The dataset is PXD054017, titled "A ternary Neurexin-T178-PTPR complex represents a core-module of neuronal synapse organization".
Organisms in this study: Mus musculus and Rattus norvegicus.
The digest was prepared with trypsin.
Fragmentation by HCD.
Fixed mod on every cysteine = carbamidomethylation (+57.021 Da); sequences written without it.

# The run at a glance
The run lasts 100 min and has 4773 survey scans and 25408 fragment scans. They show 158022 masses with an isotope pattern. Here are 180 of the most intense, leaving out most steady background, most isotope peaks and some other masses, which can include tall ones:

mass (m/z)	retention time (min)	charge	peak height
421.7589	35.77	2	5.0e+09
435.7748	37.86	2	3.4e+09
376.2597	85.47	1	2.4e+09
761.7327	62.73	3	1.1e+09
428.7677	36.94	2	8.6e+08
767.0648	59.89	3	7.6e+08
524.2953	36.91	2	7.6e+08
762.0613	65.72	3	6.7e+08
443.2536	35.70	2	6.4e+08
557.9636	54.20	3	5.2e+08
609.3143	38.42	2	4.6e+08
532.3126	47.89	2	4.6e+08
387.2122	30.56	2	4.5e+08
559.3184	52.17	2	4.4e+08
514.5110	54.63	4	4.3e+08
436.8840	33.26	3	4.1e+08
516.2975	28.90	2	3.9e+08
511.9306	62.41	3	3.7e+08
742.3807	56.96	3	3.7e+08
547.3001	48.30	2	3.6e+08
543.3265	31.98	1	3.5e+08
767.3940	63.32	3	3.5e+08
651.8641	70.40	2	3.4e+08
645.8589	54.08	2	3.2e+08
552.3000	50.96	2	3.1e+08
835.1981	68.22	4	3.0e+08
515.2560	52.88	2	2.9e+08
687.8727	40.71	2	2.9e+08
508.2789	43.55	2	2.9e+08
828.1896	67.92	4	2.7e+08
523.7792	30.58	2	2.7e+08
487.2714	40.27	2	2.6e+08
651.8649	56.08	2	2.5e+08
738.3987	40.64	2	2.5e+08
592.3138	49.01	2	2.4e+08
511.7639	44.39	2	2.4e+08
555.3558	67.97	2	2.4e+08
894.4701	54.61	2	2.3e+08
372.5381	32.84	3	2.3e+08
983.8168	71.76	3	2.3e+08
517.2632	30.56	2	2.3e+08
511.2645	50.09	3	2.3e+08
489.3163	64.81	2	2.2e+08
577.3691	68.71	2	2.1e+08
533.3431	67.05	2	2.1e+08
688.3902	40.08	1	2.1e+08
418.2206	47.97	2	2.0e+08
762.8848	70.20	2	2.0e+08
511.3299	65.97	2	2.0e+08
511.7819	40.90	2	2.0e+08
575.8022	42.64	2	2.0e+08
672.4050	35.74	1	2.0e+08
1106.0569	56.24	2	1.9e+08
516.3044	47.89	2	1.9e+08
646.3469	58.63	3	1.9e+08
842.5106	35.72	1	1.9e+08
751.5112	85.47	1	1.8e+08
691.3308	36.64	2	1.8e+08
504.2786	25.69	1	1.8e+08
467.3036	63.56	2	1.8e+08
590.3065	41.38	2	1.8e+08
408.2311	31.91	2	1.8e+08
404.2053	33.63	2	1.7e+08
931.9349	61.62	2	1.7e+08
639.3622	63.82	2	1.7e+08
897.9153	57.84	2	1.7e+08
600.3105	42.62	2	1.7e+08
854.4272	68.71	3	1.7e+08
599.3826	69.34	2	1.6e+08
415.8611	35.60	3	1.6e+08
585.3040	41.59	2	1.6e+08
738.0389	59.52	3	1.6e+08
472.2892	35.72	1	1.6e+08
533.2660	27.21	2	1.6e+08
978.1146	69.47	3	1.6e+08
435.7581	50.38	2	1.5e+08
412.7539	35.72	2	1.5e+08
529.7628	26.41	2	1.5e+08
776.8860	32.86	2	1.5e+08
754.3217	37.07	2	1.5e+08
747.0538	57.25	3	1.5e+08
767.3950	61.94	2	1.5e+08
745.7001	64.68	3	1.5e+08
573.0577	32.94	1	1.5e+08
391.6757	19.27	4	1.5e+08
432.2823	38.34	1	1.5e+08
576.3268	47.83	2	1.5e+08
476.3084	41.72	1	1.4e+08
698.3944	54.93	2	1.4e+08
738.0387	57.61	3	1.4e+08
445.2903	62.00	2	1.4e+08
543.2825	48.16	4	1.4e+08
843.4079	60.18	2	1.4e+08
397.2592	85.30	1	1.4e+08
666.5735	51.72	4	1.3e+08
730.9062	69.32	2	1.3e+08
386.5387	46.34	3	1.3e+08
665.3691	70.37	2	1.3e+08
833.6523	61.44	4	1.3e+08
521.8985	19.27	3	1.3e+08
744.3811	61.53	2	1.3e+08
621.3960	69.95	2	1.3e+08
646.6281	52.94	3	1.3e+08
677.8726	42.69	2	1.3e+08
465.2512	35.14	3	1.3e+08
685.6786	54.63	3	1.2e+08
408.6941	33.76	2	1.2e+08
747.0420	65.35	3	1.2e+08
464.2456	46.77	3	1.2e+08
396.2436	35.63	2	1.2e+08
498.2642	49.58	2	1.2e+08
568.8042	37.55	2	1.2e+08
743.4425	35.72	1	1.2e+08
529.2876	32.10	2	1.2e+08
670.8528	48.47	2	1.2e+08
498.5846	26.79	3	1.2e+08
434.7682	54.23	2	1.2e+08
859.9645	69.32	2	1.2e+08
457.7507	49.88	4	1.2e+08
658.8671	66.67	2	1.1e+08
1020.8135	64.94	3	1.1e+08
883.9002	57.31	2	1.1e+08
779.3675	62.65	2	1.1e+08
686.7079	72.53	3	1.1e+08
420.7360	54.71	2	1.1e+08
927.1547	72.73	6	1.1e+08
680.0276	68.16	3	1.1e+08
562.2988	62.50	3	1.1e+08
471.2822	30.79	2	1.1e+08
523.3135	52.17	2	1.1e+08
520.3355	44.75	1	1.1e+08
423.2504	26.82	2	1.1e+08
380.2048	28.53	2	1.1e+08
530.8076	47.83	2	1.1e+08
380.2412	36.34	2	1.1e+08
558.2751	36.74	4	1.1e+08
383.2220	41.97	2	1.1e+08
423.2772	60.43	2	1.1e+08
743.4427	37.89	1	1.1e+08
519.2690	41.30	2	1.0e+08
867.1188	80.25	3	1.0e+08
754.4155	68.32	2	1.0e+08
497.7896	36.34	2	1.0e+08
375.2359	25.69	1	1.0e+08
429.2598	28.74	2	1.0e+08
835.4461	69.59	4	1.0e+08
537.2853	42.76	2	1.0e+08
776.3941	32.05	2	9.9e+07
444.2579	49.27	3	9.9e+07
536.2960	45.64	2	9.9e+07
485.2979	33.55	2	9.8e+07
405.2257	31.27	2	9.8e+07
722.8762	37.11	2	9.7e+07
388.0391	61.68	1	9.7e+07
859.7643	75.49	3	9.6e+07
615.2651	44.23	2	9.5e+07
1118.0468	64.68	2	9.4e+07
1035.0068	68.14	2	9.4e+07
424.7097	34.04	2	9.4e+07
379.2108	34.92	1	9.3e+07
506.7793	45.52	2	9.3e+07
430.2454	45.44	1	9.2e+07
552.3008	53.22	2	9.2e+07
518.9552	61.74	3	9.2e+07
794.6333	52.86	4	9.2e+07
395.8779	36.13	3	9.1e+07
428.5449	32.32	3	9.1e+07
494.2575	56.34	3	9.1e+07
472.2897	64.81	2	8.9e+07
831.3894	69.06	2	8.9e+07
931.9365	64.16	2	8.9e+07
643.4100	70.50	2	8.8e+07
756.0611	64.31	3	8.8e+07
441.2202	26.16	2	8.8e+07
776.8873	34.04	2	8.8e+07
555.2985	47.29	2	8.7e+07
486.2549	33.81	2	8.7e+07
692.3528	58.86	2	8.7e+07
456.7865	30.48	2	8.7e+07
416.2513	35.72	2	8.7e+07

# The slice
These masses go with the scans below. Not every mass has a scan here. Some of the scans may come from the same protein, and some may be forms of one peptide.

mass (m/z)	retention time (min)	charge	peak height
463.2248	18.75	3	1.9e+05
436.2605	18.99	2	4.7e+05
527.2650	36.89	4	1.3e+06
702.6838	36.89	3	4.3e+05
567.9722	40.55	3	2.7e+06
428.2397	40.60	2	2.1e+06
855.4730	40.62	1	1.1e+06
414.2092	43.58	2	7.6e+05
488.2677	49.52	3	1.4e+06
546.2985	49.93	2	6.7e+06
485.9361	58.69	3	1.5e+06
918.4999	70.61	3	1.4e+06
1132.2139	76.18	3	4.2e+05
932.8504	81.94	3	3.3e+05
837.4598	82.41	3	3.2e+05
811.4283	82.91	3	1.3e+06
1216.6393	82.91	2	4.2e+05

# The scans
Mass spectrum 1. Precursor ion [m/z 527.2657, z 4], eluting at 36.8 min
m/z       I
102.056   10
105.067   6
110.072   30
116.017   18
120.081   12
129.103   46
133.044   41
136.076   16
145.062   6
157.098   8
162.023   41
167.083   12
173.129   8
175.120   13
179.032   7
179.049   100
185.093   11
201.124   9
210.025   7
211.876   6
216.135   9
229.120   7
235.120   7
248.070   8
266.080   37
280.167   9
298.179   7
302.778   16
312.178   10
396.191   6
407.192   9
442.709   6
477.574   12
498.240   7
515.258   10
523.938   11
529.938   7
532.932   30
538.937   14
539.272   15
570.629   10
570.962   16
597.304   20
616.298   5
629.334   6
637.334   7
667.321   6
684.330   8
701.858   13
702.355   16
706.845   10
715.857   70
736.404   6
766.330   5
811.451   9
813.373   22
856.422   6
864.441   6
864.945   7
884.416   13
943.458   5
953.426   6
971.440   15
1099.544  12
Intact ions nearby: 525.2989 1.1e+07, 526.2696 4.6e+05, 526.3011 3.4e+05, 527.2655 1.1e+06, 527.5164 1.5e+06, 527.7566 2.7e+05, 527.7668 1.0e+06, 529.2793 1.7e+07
Sequences that fit:
1) VERPDSEASKPPHPSLLSC, almost certain
Peak identities:
- 102.056: imm E
- 110.072: imm H
- 133.044: imm C(cam)
- 157.098: int. PS-CO
- 167.083: int. PS-H2O
- 179.049: y1
- 185.093: int. PS
- 201.124: a2
- 216.135: int. SK
- 229.120: b2
- 235.120: int. PH
- 248.070: y2-H2O
- 266.080: y2
- 280.167: int. PSL-H2O
- 298.179: int. PSL
- 407.192: b7++
- 442.709: b8++
- 477.574: b13+++
- 538.937: b15+++
- 539.272: b15+++ M+1
- 597.304: b5
- 684.330: b6
- 706.845: b13-H2O++
- 715.857: b13++
- 813.373: b7
- 856.422: a8
- 864.441: b16++
- 864.945: b16++ M+1
- 884.416: b8
- 953.426: b9-H2O
- 971.440: b9
- 1099.544: b10

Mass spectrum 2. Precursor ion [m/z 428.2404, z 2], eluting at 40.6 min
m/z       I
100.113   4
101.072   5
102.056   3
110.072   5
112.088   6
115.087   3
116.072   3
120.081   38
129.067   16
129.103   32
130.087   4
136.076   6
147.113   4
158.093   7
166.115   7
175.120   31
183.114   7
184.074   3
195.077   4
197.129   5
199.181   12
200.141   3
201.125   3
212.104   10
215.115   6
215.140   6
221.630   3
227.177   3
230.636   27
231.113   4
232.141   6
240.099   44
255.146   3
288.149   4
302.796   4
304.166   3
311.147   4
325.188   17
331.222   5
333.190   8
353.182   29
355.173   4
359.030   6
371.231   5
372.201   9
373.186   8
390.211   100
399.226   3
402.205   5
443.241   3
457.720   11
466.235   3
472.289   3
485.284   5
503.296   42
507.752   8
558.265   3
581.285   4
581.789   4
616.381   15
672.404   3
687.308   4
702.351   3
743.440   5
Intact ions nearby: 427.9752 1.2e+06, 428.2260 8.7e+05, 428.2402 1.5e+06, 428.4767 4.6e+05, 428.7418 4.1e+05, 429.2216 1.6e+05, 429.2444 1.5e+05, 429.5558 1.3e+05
Sequences that fit:
1) (pyro)-QQLLGTGR, highly likely
Peak identities:
- 101.072: imm Q
- 112.088: imm R-NH3
- 158.093: y1-NH3
- 175.120: y1
- 199.181: int. LL-CO
- 212.104: a2
- 215.115: y2-NH3
- 227.177: int. LL
- 232.141: y2
- 240.099: b2
- 325.188: a3
- 333.190: y3
- 353.182: b3
- 372.201: y4-H2O
- 373.186: y4-NH3
- 390.211: y4
- 485.284: y5-H2O
- 503.296: y5
- 616.381: y6

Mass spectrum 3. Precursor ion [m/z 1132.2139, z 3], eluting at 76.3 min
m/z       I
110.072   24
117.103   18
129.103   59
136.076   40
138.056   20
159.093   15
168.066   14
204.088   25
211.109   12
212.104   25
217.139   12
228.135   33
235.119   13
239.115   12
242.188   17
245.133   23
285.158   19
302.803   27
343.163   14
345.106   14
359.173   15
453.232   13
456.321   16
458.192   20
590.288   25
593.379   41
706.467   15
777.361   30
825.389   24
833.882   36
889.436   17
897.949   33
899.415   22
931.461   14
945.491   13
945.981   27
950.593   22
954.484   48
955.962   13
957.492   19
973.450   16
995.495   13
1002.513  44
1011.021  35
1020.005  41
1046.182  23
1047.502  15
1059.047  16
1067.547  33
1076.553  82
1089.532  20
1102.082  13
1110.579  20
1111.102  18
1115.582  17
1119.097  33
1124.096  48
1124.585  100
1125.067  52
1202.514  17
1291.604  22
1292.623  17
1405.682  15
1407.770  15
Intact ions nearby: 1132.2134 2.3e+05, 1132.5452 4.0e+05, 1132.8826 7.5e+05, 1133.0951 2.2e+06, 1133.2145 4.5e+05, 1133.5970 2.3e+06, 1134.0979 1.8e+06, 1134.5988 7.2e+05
Sequences that fit:
1) VQGYDGYFVLSVEQYLELSDSANNIHFMR, highly likely
Peak identities:
- 110.072: imm H
- 136.076: imm Y
- 211.109: b2-NH3
- 228.135: b2
- 285.158: b3
- 453.232: y3
- 590.288: y4
- 931.461: y7
- 1002.513: y8
- 1089.532: y9
- 1291.604: y11

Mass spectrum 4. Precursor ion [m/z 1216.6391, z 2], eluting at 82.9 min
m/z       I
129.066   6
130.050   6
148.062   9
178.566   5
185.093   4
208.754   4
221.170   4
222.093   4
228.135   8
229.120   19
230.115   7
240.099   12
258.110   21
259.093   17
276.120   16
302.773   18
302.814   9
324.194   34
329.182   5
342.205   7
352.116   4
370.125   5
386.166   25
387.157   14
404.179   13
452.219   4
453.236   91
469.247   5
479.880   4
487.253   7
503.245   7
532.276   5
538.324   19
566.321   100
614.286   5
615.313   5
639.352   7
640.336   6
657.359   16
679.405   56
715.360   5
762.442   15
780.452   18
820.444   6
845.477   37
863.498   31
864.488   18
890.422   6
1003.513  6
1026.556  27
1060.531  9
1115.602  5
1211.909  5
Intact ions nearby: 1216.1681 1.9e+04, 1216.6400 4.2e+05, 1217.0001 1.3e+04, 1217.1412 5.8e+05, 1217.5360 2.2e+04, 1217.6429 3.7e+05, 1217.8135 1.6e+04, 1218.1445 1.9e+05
Sequences that fit:
1) (pyro)-QIVEILTTYASAVGIGTTQVQQE, almost certain
Peak identities:
- 130.050: y1-H2O
- 148.062: y1
- 228.135: int. QV
- 229.120: int. VE
- 230.115: int. TQ
- 258.110: y2-H2O
- 259.093: y2-NH3
- 276.120: y2
- 324.194: b3
- 329.182: int. TQV
- 342.205: int. IVE
- 386.166: y3-H2O
- 387.157: y3-NH3
- 404.179: y3
- 453.236: b4
- 503.245: y4
- 538.324: a5
- 566.321: b5
- 614.286: y5-NH3
- 679.405: b6
- 762.442: b7-H2O
- 780.452: b7
- 863.498: b8-H2O
- 890.422: y8
- 1003.513: y9
- 1026.556: b9-H2O
- 1060.531: y10
- 1115.602: b10

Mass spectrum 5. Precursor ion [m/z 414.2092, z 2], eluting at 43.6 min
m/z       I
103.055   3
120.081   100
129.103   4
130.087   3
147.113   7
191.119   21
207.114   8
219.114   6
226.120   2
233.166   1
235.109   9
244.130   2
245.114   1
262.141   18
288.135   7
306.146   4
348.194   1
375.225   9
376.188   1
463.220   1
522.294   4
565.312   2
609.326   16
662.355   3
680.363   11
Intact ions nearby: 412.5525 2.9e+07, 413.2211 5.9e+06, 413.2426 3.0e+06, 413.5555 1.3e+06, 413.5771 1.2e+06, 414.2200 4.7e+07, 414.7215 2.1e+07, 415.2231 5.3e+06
Sequences that fit: unassigned

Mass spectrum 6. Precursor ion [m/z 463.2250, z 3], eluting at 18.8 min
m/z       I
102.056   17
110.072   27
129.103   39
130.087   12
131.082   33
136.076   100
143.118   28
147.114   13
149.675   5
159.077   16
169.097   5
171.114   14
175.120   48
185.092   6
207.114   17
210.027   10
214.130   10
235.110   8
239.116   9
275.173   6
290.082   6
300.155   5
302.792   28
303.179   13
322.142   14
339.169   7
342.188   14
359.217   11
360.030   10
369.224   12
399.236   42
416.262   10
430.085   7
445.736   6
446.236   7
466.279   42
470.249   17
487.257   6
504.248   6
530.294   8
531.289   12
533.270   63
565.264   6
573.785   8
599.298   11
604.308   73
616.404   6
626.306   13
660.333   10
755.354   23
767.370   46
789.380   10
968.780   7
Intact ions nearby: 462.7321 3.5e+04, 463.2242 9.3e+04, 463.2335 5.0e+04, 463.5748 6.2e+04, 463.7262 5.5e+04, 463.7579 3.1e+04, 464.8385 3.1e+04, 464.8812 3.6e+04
Sequences that fit:
1) RGQQEEEDLQR, almost certain
Peak identities:
- 102.056: imm E
- 175.120: y1
- 214.130: b2
- 303.179: y2
- 342.188: b3
- 399.236: y3-NH3
- 416.262: y3
- 470.249: b4
- 531.289: y4
- 599.298: b5
- 660.333: y5
- 789.380: y6

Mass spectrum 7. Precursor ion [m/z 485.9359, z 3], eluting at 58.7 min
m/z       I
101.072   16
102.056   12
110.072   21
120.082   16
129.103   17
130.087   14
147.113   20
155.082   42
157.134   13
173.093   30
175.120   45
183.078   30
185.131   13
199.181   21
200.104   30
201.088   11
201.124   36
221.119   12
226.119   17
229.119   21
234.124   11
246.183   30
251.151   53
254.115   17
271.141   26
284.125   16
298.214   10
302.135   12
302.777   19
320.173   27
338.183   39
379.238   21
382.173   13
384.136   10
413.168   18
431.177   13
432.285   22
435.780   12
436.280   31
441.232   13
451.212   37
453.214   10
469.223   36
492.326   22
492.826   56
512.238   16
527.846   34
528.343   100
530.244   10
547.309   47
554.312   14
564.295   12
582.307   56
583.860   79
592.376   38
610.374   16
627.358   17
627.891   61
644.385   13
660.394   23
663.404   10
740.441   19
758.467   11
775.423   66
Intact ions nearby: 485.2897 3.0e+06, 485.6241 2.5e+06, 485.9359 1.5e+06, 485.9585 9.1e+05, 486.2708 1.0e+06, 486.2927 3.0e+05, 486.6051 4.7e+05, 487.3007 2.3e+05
Sequences that fit:
1) LHSMIVDLDSVVK, almost certain
Peak identities:
- 110.072: imm H
- 129.103: y1-H2O
- 130.087: y1-NH3
- 147.113: y1
- 246.183: y2
- 251.151: b2
- 284.125: int. DSV-H2O
- 302.135: int. DSV
- 320.173: b3-H2O
- 338.183: b3
- 431.177: int. DLDS
- 432.285: y4
- 441.232: a4
- 451.212: b4-H2O
- 469.223: b4
- 547.309: y5
- 554.312: a5
- 564.295: b5-H2O
- 582.307: b5
- 660.394: y6
- 775.423: y7

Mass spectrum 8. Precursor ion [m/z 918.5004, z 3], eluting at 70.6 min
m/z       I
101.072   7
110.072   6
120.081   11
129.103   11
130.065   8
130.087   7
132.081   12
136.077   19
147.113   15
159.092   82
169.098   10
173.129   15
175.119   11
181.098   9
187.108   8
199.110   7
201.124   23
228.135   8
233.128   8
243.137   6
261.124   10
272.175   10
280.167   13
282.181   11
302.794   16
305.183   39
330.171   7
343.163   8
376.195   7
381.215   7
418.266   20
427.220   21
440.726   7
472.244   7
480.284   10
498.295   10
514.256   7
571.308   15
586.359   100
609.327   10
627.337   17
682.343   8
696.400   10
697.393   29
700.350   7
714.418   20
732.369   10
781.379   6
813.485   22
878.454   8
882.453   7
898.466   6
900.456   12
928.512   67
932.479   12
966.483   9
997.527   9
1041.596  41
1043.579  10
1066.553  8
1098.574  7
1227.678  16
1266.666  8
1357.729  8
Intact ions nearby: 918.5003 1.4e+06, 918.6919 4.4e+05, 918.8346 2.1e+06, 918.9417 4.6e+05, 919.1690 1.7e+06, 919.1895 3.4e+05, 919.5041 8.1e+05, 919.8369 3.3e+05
Sequences that fit:
1) LSPTVEPSSTVVSLEWIDVQPAIGTK, almost certain
Peak identities:
- 101.072: imm Q
- 129.103: y1-H2O
- 130.087: y1-NH3
- 147.113: y1
- 159.092: imm W
- 169.098: int. PA
- 173.129: a2
- 181.098: int. PT-H2O
- 187.108: int. VS
- 199.110: int. PT
- 201.124: b2
- 228.135: int. VQ
- 243.137: int. LE
- 280.167: b3-H2O
- 282.181: int. PAI
- 305.183: y3
- 343.163: int. DVQ
- 381.215: b4-H2O
- 418.266: y4
- 427.220: int. PTVE
- 472.244: int. PSSTV
- 480.284: b5-H2O
- 498.295: b5
- 571.308: int. PSSTVV
- 586.359: y6
- 609.327: b6-H2O
- 627.337: b6
- 696.400: y7-H2O
- 697.393: y7-NH3
- 714.418: y7
- 813.485: y8
- 928.512: y9
- 1041.596: y10
- 1098.574: b11
- 1227.678: y11
- 1266.666: b13-H2O

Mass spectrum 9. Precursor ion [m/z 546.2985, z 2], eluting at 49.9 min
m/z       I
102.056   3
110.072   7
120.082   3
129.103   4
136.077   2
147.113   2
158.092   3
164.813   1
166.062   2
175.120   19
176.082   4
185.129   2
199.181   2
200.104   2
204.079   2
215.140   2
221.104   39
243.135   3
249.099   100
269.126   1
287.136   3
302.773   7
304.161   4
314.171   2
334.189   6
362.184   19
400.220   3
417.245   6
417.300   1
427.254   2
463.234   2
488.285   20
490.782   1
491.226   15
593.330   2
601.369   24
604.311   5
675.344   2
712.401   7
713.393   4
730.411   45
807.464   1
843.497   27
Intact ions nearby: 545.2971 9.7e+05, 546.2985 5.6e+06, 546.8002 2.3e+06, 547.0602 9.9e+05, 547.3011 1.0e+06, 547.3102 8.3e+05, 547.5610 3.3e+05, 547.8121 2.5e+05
Sequences that fit:
1) (pyro)-QHIELALER, almost certain
Peak identities:
- 102.056: imm E
- 110.072: imm H
- 158.092: y1-NH3
- 175.120: y1
- 185.129: int. LA
- 215.140: int. IE-CO
- 221.104: a2
- 243.135: int. IE
- 249.099: b2
- 287.136: y2-NH3
- 304.161: y2
- 314.171: int. ELA
- 334.189: a3
- 362.184: b3
- 400.220: y3-NH3
- 417.245: y3
- 427.254: int. IELA
- 463.234: a4
- 488.285: y4
- 490.782: y8++
- 491.226: b4
- 601.369: y5
- 604.311: b5
- 675.344: b6
- 712.401: y6-H2O
- 713.393: y6-NH3
- 730.411: y6
- 843.497: y7

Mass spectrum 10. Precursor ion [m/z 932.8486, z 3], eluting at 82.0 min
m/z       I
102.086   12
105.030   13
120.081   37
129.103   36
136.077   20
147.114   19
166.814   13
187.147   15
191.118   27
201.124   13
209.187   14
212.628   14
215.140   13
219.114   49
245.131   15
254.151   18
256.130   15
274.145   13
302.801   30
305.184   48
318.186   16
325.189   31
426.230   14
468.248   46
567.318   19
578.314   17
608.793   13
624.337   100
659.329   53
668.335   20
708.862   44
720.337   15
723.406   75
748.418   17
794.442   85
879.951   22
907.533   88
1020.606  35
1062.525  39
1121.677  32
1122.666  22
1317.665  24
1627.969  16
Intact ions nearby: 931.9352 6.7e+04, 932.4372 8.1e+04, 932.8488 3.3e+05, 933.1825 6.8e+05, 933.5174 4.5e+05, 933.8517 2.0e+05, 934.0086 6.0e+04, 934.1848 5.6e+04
Sequences that fit:
1) AFVTDWDKVTATVAGLTLLAVGVYSAK, almost certain
Peak identities:
- 120.081: imm F
- 129.103: y1-H2O
- 136.077: imm Y
- 147.114: y1
- 187.147: int. LT-CO
- 191.118: a2
- 201.124: y2-NH3
- 215.140: int. LT
- 219.114: b2
- 305.184: y3
- 318.186: b3
- 468.248: y4
- 567.318: y5
- 624.337: y6
- 659.329: b12-H2O++
- 668.335: b12++
- 708.862: b13-H2O++
- 720.337: b6
- 723.406: y7
- 794.442: y8
- 879.951: b17-H2O++
- 907.533: y9
- 1020.606: y10
- 1062.525: b9
- 1317.665: b12-H2O

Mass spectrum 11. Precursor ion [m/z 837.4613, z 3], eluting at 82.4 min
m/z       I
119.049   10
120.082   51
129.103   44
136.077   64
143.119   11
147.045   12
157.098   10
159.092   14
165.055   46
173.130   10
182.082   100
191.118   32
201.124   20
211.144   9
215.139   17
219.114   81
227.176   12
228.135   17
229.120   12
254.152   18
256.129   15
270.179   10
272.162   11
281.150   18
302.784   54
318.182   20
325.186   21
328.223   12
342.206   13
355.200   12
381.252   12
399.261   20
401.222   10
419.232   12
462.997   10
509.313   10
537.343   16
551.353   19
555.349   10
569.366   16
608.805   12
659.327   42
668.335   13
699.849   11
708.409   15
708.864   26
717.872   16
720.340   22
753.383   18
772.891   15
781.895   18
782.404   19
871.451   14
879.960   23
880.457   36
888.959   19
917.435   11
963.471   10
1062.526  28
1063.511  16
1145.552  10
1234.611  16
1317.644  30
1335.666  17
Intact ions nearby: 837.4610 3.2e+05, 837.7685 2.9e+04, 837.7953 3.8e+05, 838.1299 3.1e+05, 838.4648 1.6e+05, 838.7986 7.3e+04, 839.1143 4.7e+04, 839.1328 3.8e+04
Relative to scan 10, the neutral mass is about 286.16 Da lighter. Recurring here: scan 10's b2, b3, b6, b9 and b12++. Shifted by that mass: that scan's y4 to 182.082 (y1 here), y5 to 281.150 (y2 here).
Sequences that fit:
1) AFVTDWDKVTATVAGLTLLAVGVY, almost certain
Peak identities:
- 120.082: imm F
- 129.103: int. VG-CO
- 136.077: imm Y
- 157.098: int. VG
- 159.092: imm W
- 173.130: int. VT-CO
- 182.082: y1
- 191.118: a2
- 201.124: int. VT
- 215.139: int. LT
- 219.114: b2
- 227.176: int. LL
- 228.135: int. VAG
- 254.152: int. VTA-H2O
- 272.162: int. VTA
- 281.150: y2
- 318.182: b3
- 328.223: int. LTL
- 399.261: int. TLLA
- 401.222: b4-H2O
- 419.232: b4
- 608.805: b11-H2O++
- 659.327: b12-H2O++
- 668.335: b12++
- 708.864: b13-H2O++
- 717.872: b13++
- 720.340: b6
- 753.383: b14++
- 772.891: b15-H2O++
- 781.895: b15++
- 782.404: b15++ M+1
- 879.960: b17-H2O++
- 880.457: b17-NH3++
- 888.959: b17++
- 963.471: b8
- 1062.526: b9
- 1145.552: b10-H2O
- 1234.611: b11
- 1317.644: b12-H2O
- 1335.666: b12

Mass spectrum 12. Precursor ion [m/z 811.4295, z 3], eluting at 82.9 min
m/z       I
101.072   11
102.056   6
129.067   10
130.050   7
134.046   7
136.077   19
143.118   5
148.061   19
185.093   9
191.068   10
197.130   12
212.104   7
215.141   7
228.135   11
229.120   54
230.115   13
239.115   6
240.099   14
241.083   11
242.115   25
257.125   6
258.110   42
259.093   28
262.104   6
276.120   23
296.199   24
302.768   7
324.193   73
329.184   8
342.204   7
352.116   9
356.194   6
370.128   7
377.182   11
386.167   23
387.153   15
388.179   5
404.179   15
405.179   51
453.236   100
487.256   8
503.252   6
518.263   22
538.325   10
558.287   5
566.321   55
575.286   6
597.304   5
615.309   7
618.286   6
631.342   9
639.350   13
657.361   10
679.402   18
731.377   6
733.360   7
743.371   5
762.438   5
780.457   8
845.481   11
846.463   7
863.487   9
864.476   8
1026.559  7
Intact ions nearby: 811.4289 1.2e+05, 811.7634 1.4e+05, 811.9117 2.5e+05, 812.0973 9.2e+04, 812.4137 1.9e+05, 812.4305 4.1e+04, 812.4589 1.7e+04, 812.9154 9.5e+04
Same neutral mass as scan 4, at another charge and at about the same time. Recurring here: that scan's b4, b5, b6, b7, y1, y2, y3 and y4.
Sequences that fit:
1) (pyro)-QIVEILTTYASAVGIGTTQVQQE, highly likely
Peak identities:
- 101.072: imm Q
- 102.056: imm E
- 130.050: y1-H2O
- 136.077: imm Y
- 148.061: y1
- 197.130: a2
- 212.104: int. TQ-H2O
- 215.141: int. LT
- 228.135: int. QV
- 229.120: int. VE
- 230.115: int. TQ
- 257.125: int. QQ
- 258.110: y2-H2O
- 259.093: y2-NH3
- 276.120: y2
- 296.199: a3
- 324.193: b3
- 329.184: int. TQV
- 342.204: int. IVE
- 356.194: int. QVQ
- 386.167: y3-H2O
- 387.153: y3-NH3
- 404.179: y3
- 453.236: b4
- 503.252: y4
- 538.325: a5
- 566.321: b5
- 679.402: b6
- 762.438: b7-H2O
- 780.457: b7
- 863.487: b8-H2O
- 864.476: b8-NH3
- 1026.559: b9-H2O

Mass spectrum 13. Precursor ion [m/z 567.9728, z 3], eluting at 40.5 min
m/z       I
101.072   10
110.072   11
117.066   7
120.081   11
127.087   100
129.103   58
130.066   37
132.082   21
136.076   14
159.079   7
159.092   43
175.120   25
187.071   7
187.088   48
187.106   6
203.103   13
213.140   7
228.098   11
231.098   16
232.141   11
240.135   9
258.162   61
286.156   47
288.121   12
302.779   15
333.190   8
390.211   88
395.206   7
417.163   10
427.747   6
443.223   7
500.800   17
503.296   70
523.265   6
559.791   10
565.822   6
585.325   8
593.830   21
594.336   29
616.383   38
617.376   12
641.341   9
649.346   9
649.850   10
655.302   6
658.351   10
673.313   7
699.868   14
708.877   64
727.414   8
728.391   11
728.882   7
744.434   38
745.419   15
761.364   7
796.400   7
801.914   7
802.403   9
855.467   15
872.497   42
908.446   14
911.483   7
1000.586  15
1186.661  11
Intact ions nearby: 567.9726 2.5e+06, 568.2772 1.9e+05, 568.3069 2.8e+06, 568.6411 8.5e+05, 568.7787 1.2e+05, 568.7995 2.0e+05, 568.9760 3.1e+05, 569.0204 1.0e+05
Relative to scan 2, the neutral mass is about 846.43 Da heavier. Recurring here: scan 2's y1, y2, y3, y4, y5 and y6.
Sequences that fit:
1) VWTEGEKQQLLGTGR, almost certain
Peak identities:
- 101.072: imm Q
- 159.079: int. GT
- 159.092: imm W
- 175.120: y1
- 187.071: int. EG
- 203.103: int. TE-CO
- 231.098: int. TE
- 232.141: y2
- 258.162: a2
- 286.156: b2
- 288.121: int. TEG
- 333.190: y3
- 390.211: y4
- 417.163: int. TEGE
- 427.747: y8-H2O++
- 443.223: int. GEKQ
- 500.800: y9++
- 503.296: y5
- 585.325: y11-NH3++
- 593.830: y11++
- 594.336: y11++ M+1
- 616.383: y6
- 649.346: y12-H2O++
- 649.850: y12-NH3++
- 658.351: y12++
- 699.868: y13-H2O++
- 708.877: y13++
- 727.414: y7-NH3
- 744.434: y7
- 801.914: y14++
- 855.467: y8-NH3
- 872.497: y8
- 1000.586: y9
- 1186.661: y11

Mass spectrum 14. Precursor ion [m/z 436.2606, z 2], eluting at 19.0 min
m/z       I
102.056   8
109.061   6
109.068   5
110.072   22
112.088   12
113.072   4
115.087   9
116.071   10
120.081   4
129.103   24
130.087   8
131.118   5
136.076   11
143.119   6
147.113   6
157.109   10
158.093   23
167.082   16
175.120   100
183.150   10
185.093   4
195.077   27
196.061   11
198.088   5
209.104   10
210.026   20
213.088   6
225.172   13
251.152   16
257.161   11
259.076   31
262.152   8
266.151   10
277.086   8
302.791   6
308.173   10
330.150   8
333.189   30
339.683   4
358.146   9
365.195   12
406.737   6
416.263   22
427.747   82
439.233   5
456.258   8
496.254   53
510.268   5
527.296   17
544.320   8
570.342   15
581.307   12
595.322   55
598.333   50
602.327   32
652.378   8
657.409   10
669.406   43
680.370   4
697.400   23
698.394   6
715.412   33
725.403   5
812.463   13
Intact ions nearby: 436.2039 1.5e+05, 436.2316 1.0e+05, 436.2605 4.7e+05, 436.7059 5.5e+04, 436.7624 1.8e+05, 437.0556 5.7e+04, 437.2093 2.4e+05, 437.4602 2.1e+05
Sequences that fit:
1) RLGEAAVR, almost certain
Peak identities:
- 102.056: imm E
- 112.088: imm R-NH3
- 157.109: y1-H2O
- 158.093: y1-NH3
- 175.120: y1
- 257.161: y2-NH3
- 416.263: y4
- 427.747: precursor-NH3++
- 439.233: b4-NH3
- 456.258: b4
- 510.268: b5-NH3
- 527.296: b5
- 570.342: a6
- 581.307: b6-NH3
- 598.333: b6
- 602.327: y6
- 669.406: a7
- 680.370: b7-NH3
- 697.400: b7
- 715.412: y7

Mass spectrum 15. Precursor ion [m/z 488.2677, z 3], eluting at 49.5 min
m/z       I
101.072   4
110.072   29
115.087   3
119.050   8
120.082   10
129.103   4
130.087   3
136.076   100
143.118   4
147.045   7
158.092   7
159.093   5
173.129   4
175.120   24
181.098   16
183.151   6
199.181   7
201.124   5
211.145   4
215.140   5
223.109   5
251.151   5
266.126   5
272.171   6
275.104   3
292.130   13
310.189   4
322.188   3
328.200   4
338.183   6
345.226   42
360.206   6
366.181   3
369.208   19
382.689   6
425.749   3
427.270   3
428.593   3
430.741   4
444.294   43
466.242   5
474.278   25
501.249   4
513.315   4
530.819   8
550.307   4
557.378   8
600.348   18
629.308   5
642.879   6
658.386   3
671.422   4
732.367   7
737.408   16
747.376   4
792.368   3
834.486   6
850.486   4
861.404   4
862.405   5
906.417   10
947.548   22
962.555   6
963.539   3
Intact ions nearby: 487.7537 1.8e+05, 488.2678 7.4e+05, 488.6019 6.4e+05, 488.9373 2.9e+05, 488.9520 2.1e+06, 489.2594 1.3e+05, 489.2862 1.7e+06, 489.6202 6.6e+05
Sequences that fit:
1) YSLHQYNIVGLR, almost certain
Peak identities:
- 101.072: imm Q
- 110.072: imm H
- 136.076: imm Y
- 158.092: y1-NH3
- 173.129: int. SL-CO
- 175.120: y1
- 201.124: int. SL
- 223.109: a2
- 251.151: int. LH
- 266.126: int. HQ
- 328.200: y3-NH3
- 338.183: int. SLH
- 345.226: y3
- 427.270: y4-NH3
- 444.294: y4
- 466.242: int. SLHQ
- 501.249: b4
- 550.307: y9++
- 557.378: y5
- 629.308: b5
- 671.422: y6
- 792.368: b6
- 834.486: y7
- 906.417: b7
- 962.555: y8
Apparently also in the isolation window: YQILPLHSQIPR [z=3] - y2 272.171, b2 292.130, y4 513.315, y5 600.348, y6 737.408, y8 947.548

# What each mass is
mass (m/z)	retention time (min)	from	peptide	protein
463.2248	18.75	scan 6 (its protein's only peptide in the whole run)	RGQQEEEDLQR	Ankrd13d (rests on one peptide)
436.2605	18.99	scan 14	RLGEAAVR	Mccc1
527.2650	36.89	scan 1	VERPDSEASKPPHPSLLSC	Atad3a
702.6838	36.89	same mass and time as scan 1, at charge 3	VERPDSEASKPPHPSLLSC	Atad3a
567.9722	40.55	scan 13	VWTEGEKQQLLGTGR	Tenm1
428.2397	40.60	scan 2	(pyro)-QQLLGTGR	Tenm1
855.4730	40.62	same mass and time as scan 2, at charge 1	(pyro)-QQLLGTGR	Tenm1
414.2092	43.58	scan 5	unknown	-
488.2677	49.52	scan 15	YSLHQYNIVGLR	Mccc1
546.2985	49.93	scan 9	(pyro)-QHIELALER	Immt
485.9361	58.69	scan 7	LHSMIVDLDSVVK	Immt
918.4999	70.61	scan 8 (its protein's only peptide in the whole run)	LSPTVEPSSTVVSLEWIDVQPAIGTK	Astn2 (rests on one peptide)
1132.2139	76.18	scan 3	VQGYDGYFVLSVEQYLELSDSANNIHFMR	Tenm1
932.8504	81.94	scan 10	AFVTDWDKVTATVAGLTLLAVGVYSAK	Atad3a
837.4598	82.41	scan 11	AFVTDWDKVTATVAGLTLLAVGVY	Atad3a
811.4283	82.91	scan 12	(pyro)-QIVEILTTYASAVGIGTTQVQQE	Immt
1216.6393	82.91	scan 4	(pyro)-QIVEILTTYASAVGIGTTQVQQE	Immt

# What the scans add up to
- Scans 1, 10 and 11: 3 peptides of ATPase family AAA domain-containing protein 3A (Atad3a, Q3KRE0, Rattus norvegicus). These scans cover residues 238-264 and 573-591 of its 591 residues.
- Scans 2, 3 and 13: 3 peptides of Teneurin-1 (Tenm1, Q9WTS4, Mus musculus). These scans cover residues 2681-2724 of its 2731 residues.
- Scans 4, 7, 9 and 12: 3 peptides of MICOS complex subunit MIC60 (Immt, A0A8I6A9C1, Rattus norvegicus). These scans cover residues 315-327, 412-420 and 737-759 of its 793 residues.
- Scans 14 and 15: 2 peptides of Methylcrotonoyl-CoA carboxylase subunit alpha, mitochondrial (Mccc1, Q5I0C3, Rattus norvegicus). These scans cover residues 297-304 and 449-460 of its 715 residues.